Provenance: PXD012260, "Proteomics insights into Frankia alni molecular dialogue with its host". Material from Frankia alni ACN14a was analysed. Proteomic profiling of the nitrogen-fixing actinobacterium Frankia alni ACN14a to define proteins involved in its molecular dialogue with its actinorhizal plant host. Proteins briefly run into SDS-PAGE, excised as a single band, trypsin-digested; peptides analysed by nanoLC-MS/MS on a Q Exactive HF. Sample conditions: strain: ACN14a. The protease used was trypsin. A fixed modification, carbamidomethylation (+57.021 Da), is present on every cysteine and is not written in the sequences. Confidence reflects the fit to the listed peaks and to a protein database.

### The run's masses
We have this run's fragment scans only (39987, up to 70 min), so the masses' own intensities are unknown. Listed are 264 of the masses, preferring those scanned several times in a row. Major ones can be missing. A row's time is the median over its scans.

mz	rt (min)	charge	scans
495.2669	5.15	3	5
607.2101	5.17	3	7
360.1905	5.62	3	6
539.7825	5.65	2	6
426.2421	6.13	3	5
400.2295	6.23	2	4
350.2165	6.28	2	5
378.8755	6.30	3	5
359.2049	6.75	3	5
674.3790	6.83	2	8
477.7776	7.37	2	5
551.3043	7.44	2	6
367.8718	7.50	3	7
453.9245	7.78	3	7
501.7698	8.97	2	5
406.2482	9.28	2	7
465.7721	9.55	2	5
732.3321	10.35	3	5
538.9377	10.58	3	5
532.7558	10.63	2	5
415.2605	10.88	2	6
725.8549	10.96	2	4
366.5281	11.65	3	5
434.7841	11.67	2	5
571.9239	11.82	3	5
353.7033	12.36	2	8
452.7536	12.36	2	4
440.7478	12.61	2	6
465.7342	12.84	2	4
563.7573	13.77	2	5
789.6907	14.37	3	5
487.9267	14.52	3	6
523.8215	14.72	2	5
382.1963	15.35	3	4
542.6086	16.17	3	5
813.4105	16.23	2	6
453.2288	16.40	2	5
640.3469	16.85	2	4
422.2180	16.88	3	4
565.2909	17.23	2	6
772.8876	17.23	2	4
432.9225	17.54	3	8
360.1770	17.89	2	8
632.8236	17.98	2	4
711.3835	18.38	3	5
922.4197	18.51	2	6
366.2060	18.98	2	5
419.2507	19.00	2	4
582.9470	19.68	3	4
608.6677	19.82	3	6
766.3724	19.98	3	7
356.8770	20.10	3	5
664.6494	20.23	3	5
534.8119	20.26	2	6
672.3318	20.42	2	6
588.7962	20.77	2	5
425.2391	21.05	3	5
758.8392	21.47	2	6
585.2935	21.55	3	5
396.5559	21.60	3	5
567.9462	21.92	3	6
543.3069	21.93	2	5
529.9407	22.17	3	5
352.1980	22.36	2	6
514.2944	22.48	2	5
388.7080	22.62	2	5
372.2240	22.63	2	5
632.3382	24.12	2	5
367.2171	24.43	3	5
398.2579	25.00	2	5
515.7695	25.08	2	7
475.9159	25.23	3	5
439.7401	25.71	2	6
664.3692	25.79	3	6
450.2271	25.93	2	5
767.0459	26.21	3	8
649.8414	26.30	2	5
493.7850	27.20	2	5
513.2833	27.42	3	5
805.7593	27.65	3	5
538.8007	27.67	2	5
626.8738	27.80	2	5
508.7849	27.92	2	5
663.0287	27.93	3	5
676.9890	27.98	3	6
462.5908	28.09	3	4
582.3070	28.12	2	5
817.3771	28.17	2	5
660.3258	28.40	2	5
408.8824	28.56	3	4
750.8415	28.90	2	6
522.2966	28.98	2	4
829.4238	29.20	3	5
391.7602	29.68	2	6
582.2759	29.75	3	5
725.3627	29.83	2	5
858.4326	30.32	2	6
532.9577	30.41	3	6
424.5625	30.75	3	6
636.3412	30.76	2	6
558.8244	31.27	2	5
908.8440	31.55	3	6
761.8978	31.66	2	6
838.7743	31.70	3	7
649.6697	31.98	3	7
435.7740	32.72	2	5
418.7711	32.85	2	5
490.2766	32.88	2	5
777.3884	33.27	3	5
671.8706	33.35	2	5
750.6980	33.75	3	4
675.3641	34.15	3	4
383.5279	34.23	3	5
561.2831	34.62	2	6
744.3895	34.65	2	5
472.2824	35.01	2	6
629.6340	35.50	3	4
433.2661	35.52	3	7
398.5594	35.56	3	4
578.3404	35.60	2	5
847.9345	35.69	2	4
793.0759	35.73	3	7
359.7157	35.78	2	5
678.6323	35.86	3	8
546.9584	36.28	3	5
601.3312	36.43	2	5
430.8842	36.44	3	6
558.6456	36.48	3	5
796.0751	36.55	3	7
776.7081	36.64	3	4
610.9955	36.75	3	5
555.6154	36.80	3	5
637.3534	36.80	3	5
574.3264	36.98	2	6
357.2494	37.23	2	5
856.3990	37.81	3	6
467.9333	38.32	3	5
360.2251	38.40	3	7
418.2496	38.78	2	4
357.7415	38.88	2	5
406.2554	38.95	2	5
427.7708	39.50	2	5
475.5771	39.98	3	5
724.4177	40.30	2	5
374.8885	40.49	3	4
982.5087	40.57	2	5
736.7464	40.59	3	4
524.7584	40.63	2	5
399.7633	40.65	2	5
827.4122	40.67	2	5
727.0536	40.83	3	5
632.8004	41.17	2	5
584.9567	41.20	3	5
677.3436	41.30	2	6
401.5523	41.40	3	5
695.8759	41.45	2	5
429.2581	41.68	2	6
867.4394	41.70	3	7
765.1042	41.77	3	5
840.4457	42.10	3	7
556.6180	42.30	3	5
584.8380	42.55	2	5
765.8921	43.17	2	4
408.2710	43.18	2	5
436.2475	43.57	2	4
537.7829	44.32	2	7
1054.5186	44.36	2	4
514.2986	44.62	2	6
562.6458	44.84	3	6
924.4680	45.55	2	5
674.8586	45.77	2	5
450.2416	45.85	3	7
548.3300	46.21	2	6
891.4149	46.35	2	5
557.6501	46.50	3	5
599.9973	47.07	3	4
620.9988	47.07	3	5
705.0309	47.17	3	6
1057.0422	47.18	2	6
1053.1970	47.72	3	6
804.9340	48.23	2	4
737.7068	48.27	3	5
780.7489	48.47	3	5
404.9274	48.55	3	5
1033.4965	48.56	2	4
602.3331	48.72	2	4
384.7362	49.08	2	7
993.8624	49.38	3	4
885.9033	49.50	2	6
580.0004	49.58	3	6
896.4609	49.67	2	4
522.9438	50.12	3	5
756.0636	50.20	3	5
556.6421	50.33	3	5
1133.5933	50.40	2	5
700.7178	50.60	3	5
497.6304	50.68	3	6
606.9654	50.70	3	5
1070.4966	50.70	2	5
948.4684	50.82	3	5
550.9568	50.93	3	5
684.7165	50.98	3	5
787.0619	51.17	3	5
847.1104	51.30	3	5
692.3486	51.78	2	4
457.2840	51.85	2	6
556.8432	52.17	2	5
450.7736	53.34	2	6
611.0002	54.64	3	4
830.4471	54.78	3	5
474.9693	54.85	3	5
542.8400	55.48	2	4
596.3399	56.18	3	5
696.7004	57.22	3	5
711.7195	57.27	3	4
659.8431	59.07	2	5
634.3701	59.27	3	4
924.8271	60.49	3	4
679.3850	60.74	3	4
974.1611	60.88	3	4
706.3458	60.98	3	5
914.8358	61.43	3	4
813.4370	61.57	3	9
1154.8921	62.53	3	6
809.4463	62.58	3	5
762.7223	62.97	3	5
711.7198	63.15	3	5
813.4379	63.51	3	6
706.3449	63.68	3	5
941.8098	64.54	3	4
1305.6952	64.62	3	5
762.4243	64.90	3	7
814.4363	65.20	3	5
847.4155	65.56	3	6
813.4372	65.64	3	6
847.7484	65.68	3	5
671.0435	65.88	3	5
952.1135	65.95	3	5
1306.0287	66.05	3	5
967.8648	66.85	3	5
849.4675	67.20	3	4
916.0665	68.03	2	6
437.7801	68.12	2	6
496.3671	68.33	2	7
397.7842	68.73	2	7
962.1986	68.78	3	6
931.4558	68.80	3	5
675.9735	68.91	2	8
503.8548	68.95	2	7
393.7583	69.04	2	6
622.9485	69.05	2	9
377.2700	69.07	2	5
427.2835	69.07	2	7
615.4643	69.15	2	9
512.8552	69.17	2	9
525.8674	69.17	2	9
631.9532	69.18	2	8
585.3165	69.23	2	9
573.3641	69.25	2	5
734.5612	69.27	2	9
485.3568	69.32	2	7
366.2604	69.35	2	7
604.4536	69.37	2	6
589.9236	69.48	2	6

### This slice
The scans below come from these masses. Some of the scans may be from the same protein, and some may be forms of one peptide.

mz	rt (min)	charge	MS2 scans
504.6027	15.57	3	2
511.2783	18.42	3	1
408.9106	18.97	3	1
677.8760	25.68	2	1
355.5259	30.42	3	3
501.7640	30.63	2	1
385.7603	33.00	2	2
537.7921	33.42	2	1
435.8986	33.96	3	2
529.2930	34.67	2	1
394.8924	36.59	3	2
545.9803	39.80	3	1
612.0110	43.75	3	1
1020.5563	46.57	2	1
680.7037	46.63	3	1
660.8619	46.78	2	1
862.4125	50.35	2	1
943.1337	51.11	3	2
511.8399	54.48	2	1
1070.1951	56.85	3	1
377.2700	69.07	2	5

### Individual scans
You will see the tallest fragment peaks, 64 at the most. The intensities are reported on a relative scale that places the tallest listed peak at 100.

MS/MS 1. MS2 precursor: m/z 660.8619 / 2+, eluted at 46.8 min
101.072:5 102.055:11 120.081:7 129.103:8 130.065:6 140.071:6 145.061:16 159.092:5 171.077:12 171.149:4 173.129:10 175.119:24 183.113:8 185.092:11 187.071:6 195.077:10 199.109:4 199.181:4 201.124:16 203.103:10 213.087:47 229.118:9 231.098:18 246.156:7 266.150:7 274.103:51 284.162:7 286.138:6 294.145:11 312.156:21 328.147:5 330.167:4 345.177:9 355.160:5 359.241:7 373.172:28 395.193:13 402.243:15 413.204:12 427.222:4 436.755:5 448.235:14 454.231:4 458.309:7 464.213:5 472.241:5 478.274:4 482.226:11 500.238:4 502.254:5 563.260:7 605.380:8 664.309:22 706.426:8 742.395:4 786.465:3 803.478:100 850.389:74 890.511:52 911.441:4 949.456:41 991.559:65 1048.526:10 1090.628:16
Matches:
1. ETVTSPTFVLAR (0.99)
From: tRNA threonylcarbamoyladenosine biosynthesis protein TsaE (FRAAL1127, Q0RRM6)
Peak identities: a1 102.055, immonium F 120.081, int(TV-28) 173.129, y1 175.119, int(TV-18) 183.113, int(SP) 185.092, int(PT) 199.109, int(TV) 201.124, a2 203.103, b2-18 213.087, b2 231.098, y2 246.156, int(TSP) 286.138, b3-18 312.156, b3 330.167, y3 359.241, y7(2+) 402.243, b4-18 413.204, y8-18(2+) 436.755, y4 458.309, b5-18 500.238, y5 605.380, y6 706.426, y7 803.478, y8 890.511, y9 991.559, y10 1090.628
Likely interfering peptide: SGEVVWTDLCR, 2+, precursor 661.31. Ions: b2 145.061, b3 274.103, b4 373.172, y3 448.235, b5 472.241, y4 563.260, y5 664.309, y6 850.389, y7 949.456, y8 1048.526

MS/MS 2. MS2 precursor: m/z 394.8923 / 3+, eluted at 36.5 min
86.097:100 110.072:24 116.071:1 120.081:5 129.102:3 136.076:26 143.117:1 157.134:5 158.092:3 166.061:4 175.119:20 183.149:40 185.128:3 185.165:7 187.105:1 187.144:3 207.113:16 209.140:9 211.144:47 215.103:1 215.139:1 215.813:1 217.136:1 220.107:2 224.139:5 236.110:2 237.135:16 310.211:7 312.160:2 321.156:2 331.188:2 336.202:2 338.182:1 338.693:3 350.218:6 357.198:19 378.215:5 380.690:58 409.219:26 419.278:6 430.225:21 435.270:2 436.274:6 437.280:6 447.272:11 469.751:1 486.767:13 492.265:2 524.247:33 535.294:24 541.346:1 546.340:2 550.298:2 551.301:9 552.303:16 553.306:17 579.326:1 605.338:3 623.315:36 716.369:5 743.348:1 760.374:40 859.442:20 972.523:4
Matches:
1. IPLVHVDAYR (0.99)
From: tRNA threonylcarbamoyladenosine biosynthesis protein TsaE (FRAAL1127, Q0RRM6)
Peak identities: immonium L/I 86.097, immonium H 110.072, immonium Y 136.076, y1-17 158.092, y1 175.119, a2 183.149, int(VH-28) 209.140, b2 211.144, int(VD) 215.103, int(VH) 237.135, int(PLV) 310.211, y5(2+) 312.160, y2-17 321.156, int(VHV) 336.202, y2 338.182, int(LVH) 350.218, y9(3+) 357.198, y6(2+) 380.690, y3 409.219, y7(2+) 430.225, int(PLVH) 447.272, y8(2+) 486.767, y4 524.247, y9(2+) 535.294, int(PLVHV) 546.340, y5 623.315, y6-17 743.348, y6 760.374, y7 859.442, y8 972.523

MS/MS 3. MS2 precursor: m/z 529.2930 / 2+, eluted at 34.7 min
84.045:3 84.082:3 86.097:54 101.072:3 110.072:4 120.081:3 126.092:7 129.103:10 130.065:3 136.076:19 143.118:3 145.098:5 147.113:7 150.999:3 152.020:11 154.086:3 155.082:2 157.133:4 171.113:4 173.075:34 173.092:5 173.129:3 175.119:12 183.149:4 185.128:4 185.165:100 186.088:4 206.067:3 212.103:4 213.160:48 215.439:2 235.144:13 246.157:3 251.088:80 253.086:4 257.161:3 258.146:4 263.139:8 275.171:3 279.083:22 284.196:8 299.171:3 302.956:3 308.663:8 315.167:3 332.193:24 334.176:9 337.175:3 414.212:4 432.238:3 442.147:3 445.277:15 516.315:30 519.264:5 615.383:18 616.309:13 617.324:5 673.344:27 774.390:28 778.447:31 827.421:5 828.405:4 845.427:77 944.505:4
Matches:
1. LVATGPSWAR (0.99)
From: tRNA threonylcarbamoyladenosine biosynthesis protein TsaE (FRAAL1127, Q0RRM6)
Peak identities: immonium L/I 86.097, int(VA-28) 143.118, int(AT-28) 145.098, int(GP) 155.082, int(VA) 171.113, int(AT) 173.092, y1 175.119, a2 185.165, b2 213.160, y2 246.157, b3 284.196, y5(2+) 308.663, y6(2+) 337.175, y8-18(2+) 414.212, y3 432.238, y4 519.264, y6 673.344, y7 774.390, y8-18 827.421, y8-17 828.405, y8 845.427, y9 944.505

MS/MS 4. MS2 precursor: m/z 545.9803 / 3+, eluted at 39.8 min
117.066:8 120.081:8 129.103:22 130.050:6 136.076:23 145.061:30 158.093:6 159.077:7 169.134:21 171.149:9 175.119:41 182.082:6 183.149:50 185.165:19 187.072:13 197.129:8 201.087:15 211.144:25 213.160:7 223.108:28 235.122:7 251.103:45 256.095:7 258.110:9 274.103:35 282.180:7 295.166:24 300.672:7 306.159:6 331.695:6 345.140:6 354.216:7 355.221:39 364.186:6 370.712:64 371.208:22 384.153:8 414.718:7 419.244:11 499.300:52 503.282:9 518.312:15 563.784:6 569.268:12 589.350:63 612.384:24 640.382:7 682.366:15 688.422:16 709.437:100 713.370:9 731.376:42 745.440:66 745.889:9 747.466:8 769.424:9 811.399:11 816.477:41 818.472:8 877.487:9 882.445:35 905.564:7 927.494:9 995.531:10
Matches:
1. SKVTSPMPVPLGAPVR (0.99)
From: FHA domain-containing protein (FRAAL6750, Q0RB15)
Peak identities: y1-17 158.093, y1 175.119, b6(2+) 300.672, y3-17 354.216, y7(2+) 355.221, b8(2+) 414.718, y5 499.300, b5 503.282, y6 612.384, y7 709.437, b7-18 713.370, b7 731.376, b8-17 811.399, precursor(2+) 818.472, y9 905.564, b9 927.494
Likely interfering peptide: SGEAGVAVLMR, 2+, precursor 545.29. Ions: b2 145.061, b3 274.103, y2 306.159, b4 345.140, y3 419.244, y4 518.312, y5 589.350, y6 688.422, y7 745.440, y8 816.477

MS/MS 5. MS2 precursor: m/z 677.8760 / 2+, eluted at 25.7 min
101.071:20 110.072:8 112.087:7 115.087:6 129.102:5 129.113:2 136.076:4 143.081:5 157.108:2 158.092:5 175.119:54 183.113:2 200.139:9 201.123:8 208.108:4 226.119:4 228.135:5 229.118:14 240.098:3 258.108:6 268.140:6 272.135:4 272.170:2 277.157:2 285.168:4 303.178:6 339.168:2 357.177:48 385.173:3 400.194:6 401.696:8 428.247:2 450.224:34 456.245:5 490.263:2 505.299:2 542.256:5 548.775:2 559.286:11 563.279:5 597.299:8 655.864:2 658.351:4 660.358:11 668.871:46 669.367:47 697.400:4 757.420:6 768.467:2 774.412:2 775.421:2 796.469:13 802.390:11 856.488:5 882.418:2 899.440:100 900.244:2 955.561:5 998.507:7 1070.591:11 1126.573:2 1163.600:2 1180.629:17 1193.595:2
Matches:
1. QRDVVVVPTADR (0.99)
From: tRNA threonylcarbamoyladenosine biosynthesis protein TsaE (FRAAL1127, Q0RRM6)
Peak identities: a1 101.071, immonium R-17 112.087, immonium R 129.113, y1-18 157.108, y1-17 158.092, y1 175.119, b2-17 268.140, y2-18 272.135, b2 285.168, int(PTAD) 385.173, b3 400.194, y5-17 542.256, y5 559.286, y6 658.351, precursor-18(2+) 668.871, precursor-17(2+) 669.367, b6 697.400, y7 757.420, b7 796.469, y8 856.488, y9 955.561, y10 1070.591, b11-17 1163.600, b11 1180.629
Likely interfering peptide: VEQVPPQEMAAR, 2+, precursor 677.84. Ions: b2 229.118, b3 357.177, b4 456.245, y7 802.390, y8 899.440, y9 998.507, y10 1126.573

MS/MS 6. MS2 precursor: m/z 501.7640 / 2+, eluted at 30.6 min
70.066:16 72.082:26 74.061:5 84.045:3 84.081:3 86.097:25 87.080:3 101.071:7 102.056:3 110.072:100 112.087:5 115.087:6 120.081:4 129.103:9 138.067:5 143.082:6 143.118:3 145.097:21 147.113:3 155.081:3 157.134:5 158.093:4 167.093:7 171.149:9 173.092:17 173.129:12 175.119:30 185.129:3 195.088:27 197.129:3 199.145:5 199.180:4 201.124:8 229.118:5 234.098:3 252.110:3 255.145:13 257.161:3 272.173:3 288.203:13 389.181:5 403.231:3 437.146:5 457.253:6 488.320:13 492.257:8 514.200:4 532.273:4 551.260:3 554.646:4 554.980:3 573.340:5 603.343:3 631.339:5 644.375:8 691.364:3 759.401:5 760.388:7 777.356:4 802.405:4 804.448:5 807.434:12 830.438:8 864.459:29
Matches:
1. TAADAGIDLR (0.98)
From: Diaminopimelate decarboxylase protein (FRAAL6420, Q0RBY7)
Peak identities: a1 74.061, immonium L/I 86.097, immonium R-17 112.087, a2 145.097, b2-18 155.081, y1-17 158.093, b2 173.092, y1 175.119, y2 288.203, y3 403.231, y5 573.340, y6 644.375, y7 759.401, y8 830.438
Likely interfering peptide: HGGFDLTVR, 2+, precursor 501.26. Ions: b2 195.088, b3 252.110, y4 488.320, y5 603.343, y7 807.434, y8 864.459

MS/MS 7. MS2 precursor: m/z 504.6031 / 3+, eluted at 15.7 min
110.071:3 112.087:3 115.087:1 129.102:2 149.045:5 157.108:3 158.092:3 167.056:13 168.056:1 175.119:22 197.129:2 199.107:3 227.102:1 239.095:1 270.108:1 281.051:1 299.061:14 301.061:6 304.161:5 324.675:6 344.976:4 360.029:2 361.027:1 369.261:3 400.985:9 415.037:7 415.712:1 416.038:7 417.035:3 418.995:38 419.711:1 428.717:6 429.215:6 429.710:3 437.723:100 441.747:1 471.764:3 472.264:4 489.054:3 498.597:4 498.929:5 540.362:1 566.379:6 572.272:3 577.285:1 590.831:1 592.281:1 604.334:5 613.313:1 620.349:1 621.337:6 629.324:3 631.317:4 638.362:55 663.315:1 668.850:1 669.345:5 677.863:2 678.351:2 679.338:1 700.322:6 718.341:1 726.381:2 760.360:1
Matches:
1. RVIPGDPETTRDR (0.90)
From: LmbE-like protein (FRAAL5288, Q0RF30)
Peak identities: immonium R-17 112.087, y1-18 157.108, y1-17 158.092, y1 175.119, int(PE-28) 199.107, int(PE) 227.102, int(PGD) 270.108, y5(2+) 324.675, b3 369.261, y7-18(2+) 428.717, y7-18(2+) M+1 429.215, y7(2+) 437.723, precursor-18(3+) 498.597, precursor-17(3+) 498.929, y10(2+) 572.272, b6-18 620.349, b6-17 621.337, y5-17 631.317, b6 638.362, b12(2+) 669.345, y12(2+) 678.351, int(PETTRD) 700.322, y6-17 760.360

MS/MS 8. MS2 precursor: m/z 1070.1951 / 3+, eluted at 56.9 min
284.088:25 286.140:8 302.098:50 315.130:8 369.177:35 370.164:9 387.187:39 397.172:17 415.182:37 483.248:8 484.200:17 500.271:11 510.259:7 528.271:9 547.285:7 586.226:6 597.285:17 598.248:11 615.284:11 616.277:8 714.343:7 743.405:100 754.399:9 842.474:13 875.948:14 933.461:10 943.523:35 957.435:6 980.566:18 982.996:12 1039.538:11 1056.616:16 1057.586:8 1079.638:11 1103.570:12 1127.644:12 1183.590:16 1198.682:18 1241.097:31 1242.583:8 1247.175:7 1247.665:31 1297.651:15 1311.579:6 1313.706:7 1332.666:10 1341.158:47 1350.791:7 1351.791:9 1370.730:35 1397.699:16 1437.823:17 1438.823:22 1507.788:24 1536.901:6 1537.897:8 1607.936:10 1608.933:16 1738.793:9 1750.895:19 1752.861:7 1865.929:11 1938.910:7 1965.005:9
Matches:
1. EGDIISIDCGAIVDGWHGDAAITVPVGEVSR (0.99)
From: Methionine aminopeptidase (map, Q0RRP9)
Peak identities: b3-18 284.088, int(GDI) 286.140, b3 302.098, int(GDAA) 315.130, a4 387.187, b4-18 397.172, b4 415.182, a5 500.271, b5-18 510.259, b5 528.271, y5 547.285, b6-18 597.285, y7 743.405, y15(2+) 754.399, y8 842.474, y17(2+) 875.948, y18(2+) 933.461, y9 943.523, y19(2+) 982.996, y20(2+) 1039.538, y10 1056.616, y22(2+) 1103.570, y11 1127.644, y23(2+) 1183.590, y12 1198.682, y24(2+) 1241.097, y25(2+) 1297.651, y13 1313.706, y26(2+) 1341.158, y14 1370.730, y27(2+) 1397.699, y15 1507.788, y17 1750.895, y18 1865.929, y19 1965.005

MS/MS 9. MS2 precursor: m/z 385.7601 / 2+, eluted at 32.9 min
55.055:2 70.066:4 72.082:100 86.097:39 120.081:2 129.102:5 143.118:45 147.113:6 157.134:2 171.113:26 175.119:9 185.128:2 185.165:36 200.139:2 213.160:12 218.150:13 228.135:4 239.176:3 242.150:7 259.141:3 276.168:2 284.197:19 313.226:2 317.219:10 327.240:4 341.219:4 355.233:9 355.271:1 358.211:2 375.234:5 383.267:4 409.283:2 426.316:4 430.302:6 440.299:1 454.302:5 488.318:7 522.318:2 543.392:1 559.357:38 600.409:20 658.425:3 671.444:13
Matches:
1. VAGLLVAK (0.99)
From: Methionine aminopeptidase (map, Q0RRP9)
Peak identities: immonium V 72.082, immonium L/I 86.097, y1-18 129.102, a2 143.118, y1 147.113, b2 171.113, a3 200.139, y2 218.150, b3 228.135, int(AGL) 242.150, a4 313.226, y3 317.219, b4 341.219, int(AGLL) 355.233, int(GLLV) 383.267, y4 430.302, b5 454.302, y5 543.392, y6 600.409, y7 671.444
Likely interfering peptide: LVALVTR, 2+, precursor 386.26. Ions: y1 175.119, b2 213.160, y2 276.168, b3 284.197, y3 375.234, y4 488.318, y5 559.357, y6 658.425

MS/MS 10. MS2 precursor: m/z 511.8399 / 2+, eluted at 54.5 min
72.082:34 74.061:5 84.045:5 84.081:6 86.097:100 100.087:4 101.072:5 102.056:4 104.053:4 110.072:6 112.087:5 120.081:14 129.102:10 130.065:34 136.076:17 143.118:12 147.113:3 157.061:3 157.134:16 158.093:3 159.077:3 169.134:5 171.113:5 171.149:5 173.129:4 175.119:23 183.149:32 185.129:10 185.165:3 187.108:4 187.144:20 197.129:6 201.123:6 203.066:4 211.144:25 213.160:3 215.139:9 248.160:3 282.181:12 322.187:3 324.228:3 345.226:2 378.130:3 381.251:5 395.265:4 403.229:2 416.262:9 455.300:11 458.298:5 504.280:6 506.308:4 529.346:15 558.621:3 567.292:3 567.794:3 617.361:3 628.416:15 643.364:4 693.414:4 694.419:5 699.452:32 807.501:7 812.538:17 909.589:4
Matches:
1. LPLAVLAAVR (0.99)
From: Diaminopimelate decarboxylase protein (FRAAL6420, Q0RBY7)
Peak identities: immonium V 72.082, immonium L/I 86.097, immonium R-17 112.087, int(AV-28) 143.118, int(LA-28) 157.134, y1-17 158.093, int(AV) 171.113, y1 175.119, a2 183.149, int(LA) 185.129, int(VL-28) 185.165, b2 211.144, int(VL) 213.160, int(PLA) 282.181, b3 324.228, y3 345.226, int(PLAV) 381.251, b4 395.265, y4 416.262, y9(2+) 455.300, y5 529.346, y6 628.416, y7 699.452, y8 812.538, y9 909.589

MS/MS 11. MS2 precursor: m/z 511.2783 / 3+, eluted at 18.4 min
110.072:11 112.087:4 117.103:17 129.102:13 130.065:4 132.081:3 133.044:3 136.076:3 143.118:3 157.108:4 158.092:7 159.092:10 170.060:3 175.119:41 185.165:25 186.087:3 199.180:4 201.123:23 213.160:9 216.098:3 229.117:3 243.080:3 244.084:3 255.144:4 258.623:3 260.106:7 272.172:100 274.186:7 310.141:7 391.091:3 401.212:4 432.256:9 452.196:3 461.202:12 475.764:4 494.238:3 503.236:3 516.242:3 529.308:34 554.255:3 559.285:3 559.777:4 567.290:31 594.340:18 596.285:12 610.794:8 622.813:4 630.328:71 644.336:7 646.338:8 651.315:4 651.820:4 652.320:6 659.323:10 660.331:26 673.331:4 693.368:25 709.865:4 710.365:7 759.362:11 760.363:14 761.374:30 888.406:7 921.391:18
Matches:
1. IVVLSDRDSDERK (0.75)
2. none of these (0.25)
Peak identities: immonium R-17 112.087, y1-18 129.102, a2 185.165, b2 213.160, y3 432.256, y9(2+) 554.255, y10(2+) 610.794, y11-17(2+) 651.820, y11(2+) 660.331, y12(2+) 709.865

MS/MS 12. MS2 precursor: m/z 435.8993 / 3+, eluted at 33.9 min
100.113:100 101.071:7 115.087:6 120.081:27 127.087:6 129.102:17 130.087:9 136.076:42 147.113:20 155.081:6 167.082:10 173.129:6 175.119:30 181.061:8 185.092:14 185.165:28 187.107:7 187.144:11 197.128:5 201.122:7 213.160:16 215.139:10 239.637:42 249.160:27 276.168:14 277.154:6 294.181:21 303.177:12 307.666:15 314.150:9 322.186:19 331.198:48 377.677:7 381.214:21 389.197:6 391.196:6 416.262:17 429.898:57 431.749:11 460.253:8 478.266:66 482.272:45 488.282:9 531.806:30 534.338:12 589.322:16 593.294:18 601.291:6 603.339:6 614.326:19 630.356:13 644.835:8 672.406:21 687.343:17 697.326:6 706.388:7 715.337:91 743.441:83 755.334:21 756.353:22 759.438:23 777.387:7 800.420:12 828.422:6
Matches:
1. TIRDDGGIPSFK (0.99)
From: Methionine aminopeptidase (map, Q0RRP9)
Peak identities: immonium F 120.081, y1-18 129.102, y1-17 130.087, y1 147.113, a2 187.144, b2-18 197.128, b2 215.139, y4(2+) 239.637, y2-18 276.168, y2-17 277.154, y2 294.181, y3 381.214, precursor-18(3+) 429.898, y4-18 460.253, y4 478.266, b5 601.291, y6-18 630.356, a7 687.343, b7-18 697.326, b7 715.337, a8 800.420, b8 828.422

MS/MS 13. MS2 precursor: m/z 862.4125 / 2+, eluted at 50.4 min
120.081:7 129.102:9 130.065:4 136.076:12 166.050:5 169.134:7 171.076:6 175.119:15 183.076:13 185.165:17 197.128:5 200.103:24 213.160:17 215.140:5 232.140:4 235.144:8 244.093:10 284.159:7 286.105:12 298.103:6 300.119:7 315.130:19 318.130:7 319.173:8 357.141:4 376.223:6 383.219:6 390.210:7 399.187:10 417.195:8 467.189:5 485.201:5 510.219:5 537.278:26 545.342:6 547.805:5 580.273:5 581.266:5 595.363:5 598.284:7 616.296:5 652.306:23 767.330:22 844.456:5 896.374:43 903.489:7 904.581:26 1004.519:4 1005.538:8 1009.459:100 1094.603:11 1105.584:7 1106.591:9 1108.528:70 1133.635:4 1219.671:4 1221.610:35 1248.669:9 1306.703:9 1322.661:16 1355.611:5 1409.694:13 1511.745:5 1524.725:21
Matches:
1. AQDSTLVLEDDFASGR (0.99)
From: FHA domain-containing protein (FRAAL6750, Q0RB15)
Peak identities: immonium F 120.081, y1 175.119, b2-17 183.076, int(LV-28) 185.165, int(TL-18) 197.128, b2 200.103, int(LV) 213.160, int(TL) 215.140, y2 232.140, int(QD) 244.093, b3-17 298.103, b3 315.130, y3 319.173, y4 390.210, int(DSTL) 417.195, b5-18 485.201, y5 537.278, b6-18 598.284, b6 616.296, y6 652.306, y7 767.330, y8 896.374, y9 1009.459, y10 1108.528, y11 1221.610, y12 1322.661, y13 1409.694, y14 1524.725

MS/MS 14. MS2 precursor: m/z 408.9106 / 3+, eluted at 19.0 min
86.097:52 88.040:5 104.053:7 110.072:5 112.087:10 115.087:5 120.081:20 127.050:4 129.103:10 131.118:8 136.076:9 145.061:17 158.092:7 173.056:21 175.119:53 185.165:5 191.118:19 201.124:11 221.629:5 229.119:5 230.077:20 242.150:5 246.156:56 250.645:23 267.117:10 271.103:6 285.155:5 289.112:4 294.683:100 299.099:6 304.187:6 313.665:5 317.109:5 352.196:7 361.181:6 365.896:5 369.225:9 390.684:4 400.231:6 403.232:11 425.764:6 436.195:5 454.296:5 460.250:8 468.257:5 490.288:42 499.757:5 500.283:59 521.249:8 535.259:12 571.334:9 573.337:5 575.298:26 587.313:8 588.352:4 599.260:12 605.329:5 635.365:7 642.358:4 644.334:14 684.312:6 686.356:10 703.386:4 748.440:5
Matches:
1. ERRPLLVDAR (0.99)
From: LmbE-like protein (FRAAL5288, Q0RF30)
Peak identities: immonium L/I 86.097, immonium D 88.040, immonium R-17 112.087, y1-17 158.092, y1 175.119, b3(2+) 221.629, y2 246.156, y3 361.181, y9(3+) 365.896, precursor-17(3+) 403.232, y4 460.250, b8(2+) 490.288, y5 573.337, b5-17 635.365, b6-17 748.440

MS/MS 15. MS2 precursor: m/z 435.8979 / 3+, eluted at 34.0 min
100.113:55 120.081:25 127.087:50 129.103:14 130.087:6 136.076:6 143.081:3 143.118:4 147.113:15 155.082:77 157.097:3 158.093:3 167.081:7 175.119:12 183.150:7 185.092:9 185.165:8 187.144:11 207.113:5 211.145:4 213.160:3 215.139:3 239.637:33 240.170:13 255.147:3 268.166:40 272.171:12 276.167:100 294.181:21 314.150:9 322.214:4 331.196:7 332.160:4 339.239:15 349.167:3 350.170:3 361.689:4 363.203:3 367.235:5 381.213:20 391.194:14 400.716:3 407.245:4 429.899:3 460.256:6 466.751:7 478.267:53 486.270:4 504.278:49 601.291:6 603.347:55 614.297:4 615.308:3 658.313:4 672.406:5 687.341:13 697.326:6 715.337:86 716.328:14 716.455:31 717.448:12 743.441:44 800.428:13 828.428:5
Same precursor as scan 12 and at about the same time. Recurring here: that scan's b5, b7, b8, y1, y2, y3, y4 and y4(2+).
Matches:
1. TIRDDGGIPSFK (0.99)
From: Methionine aminopeptidase (map, Q0RRP9)
Peak identities: immonium F 120.081, y1-18 129.103, y1-17 130.087, y1 147.113, a2 187.144, b2 215.139, y4(2+) 239.637, int(GIP) 268.166, y2 294.181, int(PSF-18) 314.150, int(PSF) 332.160, b7-18(2+) 349.167, y3-18 363.203, y3 381.213, precursor-18(3+) 429.899, y4-18 460.256, y4 478.267, b4 486.270, b5 601.291, b6 658.313, a7 687.341, b7-18 697.326, b7 715.337, a8 800.428, b8 828.428

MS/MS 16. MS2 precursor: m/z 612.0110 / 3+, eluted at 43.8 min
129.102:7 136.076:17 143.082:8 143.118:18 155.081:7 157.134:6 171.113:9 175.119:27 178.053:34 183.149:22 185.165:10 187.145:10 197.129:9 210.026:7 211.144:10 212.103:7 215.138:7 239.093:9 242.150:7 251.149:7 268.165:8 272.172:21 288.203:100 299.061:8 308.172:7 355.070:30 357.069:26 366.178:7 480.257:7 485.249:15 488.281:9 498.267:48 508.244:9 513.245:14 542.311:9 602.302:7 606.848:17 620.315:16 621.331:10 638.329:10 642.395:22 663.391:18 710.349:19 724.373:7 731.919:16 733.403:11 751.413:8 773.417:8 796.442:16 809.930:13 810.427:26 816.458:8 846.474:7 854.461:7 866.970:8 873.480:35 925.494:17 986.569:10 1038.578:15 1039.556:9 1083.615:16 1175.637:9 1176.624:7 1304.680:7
Matches:
1. GHLAGTTIPLGSSPVTIGR (0.90)
From: FHA domain-containing protein (FRAAL6750, Q0RB15)
Peak identities: y1 175.119, b3 308.172, y11(2+) 542.311, b7-18 620.315, b7 638.329, y6 642.395, b8-18 733.403, b8 751.413, y8 816.458, y9 873.480, y10 986.569, y11 1083.615

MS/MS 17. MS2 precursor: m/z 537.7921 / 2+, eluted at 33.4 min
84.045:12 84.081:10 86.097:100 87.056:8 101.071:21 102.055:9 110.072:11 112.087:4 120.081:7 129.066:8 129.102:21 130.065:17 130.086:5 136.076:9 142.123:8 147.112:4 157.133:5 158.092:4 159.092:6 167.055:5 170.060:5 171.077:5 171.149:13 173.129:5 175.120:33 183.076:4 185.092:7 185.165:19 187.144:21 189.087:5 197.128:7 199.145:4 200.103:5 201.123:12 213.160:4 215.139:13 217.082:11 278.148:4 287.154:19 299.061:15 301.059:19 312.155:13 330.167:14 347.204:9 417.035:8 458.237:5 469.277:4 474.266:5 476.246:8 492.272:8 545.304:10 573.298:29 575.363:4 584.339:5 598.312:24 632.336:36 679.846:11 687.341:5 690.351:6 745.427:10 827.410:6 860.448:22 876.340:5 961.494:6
Matches:
1. LTDISAAVER (0.99)
From: Methionine aminopeptidase (map, Q0RRP9)
Peak identities: immonium E-18 84.045, immonium L/I 86.097, immonium E 102.055, immonium R-17 112.087, y1-17 158.092, y1 175.120, a2 187.144, b2-18 197.128, b2 215.139, b3-18 312.155, b3 330.167, y4 474.266, y5 545.304, y6 632.336, y7 745.427, y8 860.448, y9 961.494

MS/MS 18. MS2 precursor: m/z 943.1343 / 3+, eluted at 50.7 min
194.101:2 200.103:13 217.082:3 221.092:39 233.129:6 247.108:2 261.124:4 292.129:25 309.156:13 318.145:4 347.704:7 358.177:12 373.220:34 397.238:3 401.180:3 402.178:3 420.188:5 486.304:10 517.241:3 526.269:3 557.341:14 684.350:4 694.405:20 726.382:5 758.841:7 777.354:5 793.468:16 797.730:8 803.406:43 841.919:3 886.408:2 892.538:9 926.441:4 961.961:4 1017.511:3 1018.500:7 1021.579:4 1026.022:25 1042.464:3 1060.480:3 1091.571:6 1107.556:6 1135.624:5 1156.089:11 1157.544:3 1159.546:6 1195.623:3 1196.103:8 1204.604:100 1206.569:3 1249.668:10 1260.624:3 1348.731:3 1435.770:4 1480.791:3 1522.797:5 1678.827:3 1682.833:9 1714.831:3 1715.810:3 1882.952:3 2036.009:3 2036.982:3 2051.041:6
Matches:
1. GYAQPPYPASICSSVNNEVVHAIPTR (0.99)
From: Methionine aminopeptidase (map, Q0RRP9)
Peak identities: int(AQ) 200.103, b2 221.092, int(PY-28) 233.129, int(PY) 261.124, b3 292.129, y6(2+) 347.704, int(PPY) 358.177, y3 373.220, y7(2+) 397.238, b4-18 402.178, b4 420.188, y4 486.304, b5 517.241, int(PPYPA) 526.269, y5 557.341, y6 694.405, b7 777.354, y7 793.468, y15(2+) 841.919, y8 892.538, y19-17(2+) 1017.511, y9 1021.579, y19(2+) 1026.022, y20(2+) 1107.556, y10 1135.624, y21(2+) 1156.089, y22-17(2+) 1196.103, y22(2+) 1204.604, y11 1249.668, y12 1348.731, y13 1435.770, y14 1522.797, y15 1682.833, y17 1882.952, y19 2051.041

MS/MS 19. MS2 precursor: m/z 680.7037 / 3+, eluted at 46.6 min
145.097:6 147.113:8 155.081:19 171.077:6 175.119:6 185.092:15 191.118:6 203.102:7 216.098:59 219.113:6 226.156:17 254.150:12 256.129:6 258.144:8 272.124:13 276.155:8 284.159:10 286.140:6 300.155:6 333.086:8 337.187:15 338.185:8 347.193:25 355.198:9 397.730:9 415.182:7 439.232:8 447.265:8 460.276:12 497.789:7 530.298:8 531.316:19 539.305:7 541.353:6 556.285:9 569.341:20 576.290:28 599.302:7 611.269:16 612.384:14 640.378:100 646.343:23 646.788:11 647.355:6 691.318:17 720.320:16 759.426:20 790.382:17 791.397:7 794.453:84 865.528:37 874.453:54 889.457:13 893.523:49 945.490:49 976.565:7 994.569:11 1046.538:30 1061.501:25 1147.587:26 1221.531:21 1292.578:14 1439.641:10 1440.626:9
Matches:
1. LREAVAPGVTTADLDALAEK (0.99)
From: Methionine aminopeptidase (map, Q0RRP9)
Peak identities: y1 147.113, int(PG) 155.081, int(TT-18) 185.092, b3-18(2+) 191.118, int(TT) 203.102, int(PGV) 254.150, y2-18 258.144, y2 276.155, int(EAV) 300.155, y3 347.193, int(PGVT) 355.198, b8(2+) 397.730, int(ADLD) 415.182, b9(2+) 447.265, y4 460.276, b10(2+) 497.789, y5 531.316, b11-18(2+) 539.305, b5 569.341, a6 612.384, b6 640.378, y6 646.343, y7 759.426, b8 794.453, a9 865.528, y8 874.453, b9 893.523, y9 945.490, b10-18 976.565, b10 994.569, y10 1046.538, y11 1147.587
Likely interfering peptide: TNLDGVFACGDVVDHTYR, 3+, precursor 680.31. Ions: y1 175.119, b2 216.098, y2 338.185, y3 439.232, y4 576.290, y5 691.318, y6 790.382, y7 889.457, y9 1061.501, y10 1221.531, y11 1292.578, y12 1439.641

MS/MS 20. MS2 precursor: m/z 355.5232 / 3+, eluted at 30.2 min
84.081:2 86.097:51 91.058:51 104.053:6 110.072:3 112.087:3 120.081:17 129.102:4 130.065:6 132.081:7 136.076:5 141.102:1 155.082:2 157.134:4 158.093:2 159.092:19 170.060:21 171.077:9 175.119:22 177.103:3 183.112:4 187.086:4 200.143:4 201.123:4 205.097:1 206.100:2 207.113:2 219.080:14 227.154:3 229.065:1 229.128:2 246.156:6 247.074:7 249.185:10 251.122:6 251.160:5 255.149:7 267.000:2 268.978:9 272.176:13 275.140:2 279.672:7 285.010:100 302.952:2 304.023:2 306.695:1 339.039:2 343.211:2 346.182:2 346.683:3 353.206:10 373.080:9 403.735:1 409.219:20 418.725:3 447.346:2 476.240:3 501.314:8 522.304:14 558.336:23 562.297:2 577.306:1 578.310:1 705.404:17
Matches:
1. LDMFGPTKR (0.99)
From: FHA domain-containing protein (FRAAL6750, Q0RB15)
Peak identities: immonium K-17 84.081, immonium L/I 86.097, immonium M 104.053, immonium R-17 112.087, immonium F 120.081, y1-17 158.093, y1 175.119, a2 201.123, y4(2+) 251.160, y5(2+) 279.672, y6(2+) 353.206, y7(2+) 418.725, y8(2+) 476.240, y4 501.314, y5 558.336, y6 705.404

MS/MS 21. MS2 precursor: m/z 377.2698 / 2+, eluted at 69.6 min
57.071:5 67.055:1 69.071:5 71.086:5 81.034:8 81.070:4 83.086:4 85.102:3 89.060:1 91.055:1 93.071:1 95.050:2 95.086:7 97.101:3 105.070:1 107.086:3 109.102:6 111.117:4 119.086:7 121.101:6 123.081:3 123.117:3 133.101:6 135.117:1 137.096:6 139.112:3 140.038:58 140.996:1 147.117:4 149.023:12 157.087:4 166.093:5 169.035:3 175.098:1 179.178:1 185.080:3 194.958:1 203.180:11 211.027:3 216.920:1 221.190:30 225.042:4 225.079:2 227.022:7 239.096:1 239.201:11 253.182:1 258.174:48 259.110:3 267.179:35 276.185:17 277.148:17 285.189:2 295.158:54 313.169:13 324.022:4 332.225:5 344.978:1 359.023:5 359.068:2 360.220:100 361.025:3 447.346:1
Matches: none found

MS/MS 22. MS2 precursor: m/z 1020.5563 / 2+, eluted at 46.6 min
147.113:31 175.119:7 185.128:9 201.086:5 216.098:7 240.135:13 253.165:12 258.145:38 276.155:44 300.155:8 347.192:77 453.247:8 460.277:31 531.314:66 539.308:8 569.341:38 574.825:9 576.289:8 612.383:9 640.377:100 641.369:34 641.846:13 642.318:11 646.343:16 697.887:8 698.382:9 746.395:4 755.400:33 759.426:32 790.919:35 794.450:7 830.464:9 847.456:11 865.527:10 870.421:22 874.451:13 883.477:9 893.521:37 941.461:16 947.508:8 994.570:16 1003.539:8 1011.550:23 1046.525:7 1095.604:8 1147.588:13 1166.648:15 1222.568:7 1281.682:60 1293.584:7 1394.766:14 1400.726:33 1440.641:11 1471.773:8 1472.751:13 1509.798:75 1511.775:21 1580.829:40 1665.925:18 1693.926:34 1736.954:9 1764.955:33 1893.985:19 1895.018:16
The same neutral mass as scan 19, at another charge and at about the same time. Recurring here: scan 19's y3, y4, y5, y6, y7, y8, y10 and y11.
Matches:
1. LREAVAPGVTTADLDALAEK (0.99)
From: Methionine aminopeptidase (map, Q0RRP9)
Peak identities: y1 147.113, int(AL) 185.128, int(EA) 201.086, b2-17 253.165, y2-18 258.145, y2 276.155, int(EAV) 300.155, y3 347.192, b4-17 453.247, y4 460.277, y5 531.314, b11-18(2+) 539.308, b5 569.341, b12-18(2+) 574.825, a6 612.383, b6 640.377, y6 646.343, b14(2+) 697.887, b15-18(2+) 746.395, b15(2+) 755.400, y7 759.426, b16(2+) 790.919, b8 794.450, b17(2+) 847.456, a9 865.527, y8 874.451, b9 893.521, b19(2+) 947.508, b10 994.570, precursor-18(2+) 1011.550, y10 1046.525, b11 1095.604, y11 1147.588, b12 1166.648, b13 1281.682, b14 1394.766, y14 1400.726, y15 1471.773, b15 1509.798, b16 1580.829, a17 1665.925, b17 1693.926, a18 1736.954, b18 1764.955, b19 1893.985

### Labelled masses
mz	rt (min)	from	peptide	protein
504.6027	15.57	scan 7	RVIPGDPETTRDR	LmbE-like protein (Q0RF30)
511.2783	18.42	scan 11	IVVLSDRDSDERK (uncertain)	-
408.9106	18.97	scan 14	ERRPLLVDAR	LmbE-like protein (Q0RF30)
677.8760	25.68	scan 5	QRDVVVVPTADR	tRNA threonylcarbamoyladenosine biosynthesis protein TsaE (Q0RRM6)
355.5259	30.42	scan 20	LDMFGPTKR	FHA domain-containing protein (Q0RB15)
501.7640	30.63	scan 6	TAADAGIDLR	Diaminopimelate decarboxylase protein (Q0RBY7)
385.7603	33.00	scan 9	VAGLLVAK	map
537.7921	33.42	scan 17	LTDISAAVER	map
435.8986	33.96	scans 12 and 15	TIRDDGGIPSFK	map
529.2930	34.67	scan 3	LVATGPSWAR	tRNA threonylcarbamoyladenosine biosynthesis protein TsaE (Q0RRM6)
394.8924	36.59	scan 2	IPLVHVDAYR	tRNA threonylcarbamoyladenosine biosynthesis protein TsaE (Q0RRM6)
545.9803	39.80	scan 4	SKVTSPMPVPLGAPVR	FHA domain-containing protein (Q0RB15)
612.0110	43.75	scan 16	GHLAGTTIPLGSSPVTIGR	FHA domain-containing protein (Q0RB15)
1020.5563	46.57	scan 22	LREAVAPGVTTADLDALAEK	map
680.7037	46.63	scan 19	LREAVAPGVTTADLDALAEK	map
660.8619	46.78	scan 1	ETVTSPTFVLAR	tRNA threonylcarbamoyladenosine biosynthesis protein TsaE (Q0RRM6)
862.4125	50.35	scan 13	AQDSTLVLEDDFASGR	FHA domain-containing protein (Q0RB15)
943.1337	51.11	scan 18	GYAQPPYPASICSSVNNEVVHAIPTR	map
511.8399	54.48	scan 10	LPLAVLAAVR	Diaminopimelate decarboxylase protein (Q0RBY7)
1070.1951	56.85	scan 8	EGDIISIDCGAIVDGWHGDAAITVPVGEVSR	map
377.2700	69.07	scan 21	unknown	-

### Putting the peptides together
- Scans 1, 2, 3 and 5: 4 peptides of tRNA threonylcarbamoyladenosine biosynthesis protein TsaE (FRAAL1127, Q0RRM6). These scans cover residues 6-17, 60-71, 78-87 and 145-154 of its 162 residues.
- Scans 4, 13, 16 and 20: 4 peptides of FHA domain-containing protein (FRAAL6750, Q0RB15). These scans cover residues 35-43, 79-113 and 140-155 of its 165 residues.
- Scans 6 and 10: 2 peptides of Diaminopimelate decarboxylase protein (FRAAL6420, Q0RBY7). These scans cover residues 18-27 and 283-292 of its 476 residues.
- Scans 7 and 14: 2 peptides of LmbE-like protein (FRAAL5288, Q0RF30). These scans cover residues 46-58 and 260-269 of its 339 residues.
- Scans 8, 9, 12, 15, 17, 18, 19 and 22: 6 peptides of Methionine aminopeptidase (map, Q0RRP9). These scans cover residues 20-27, 32-89, 95-125 and 151-160 of its 281 residues.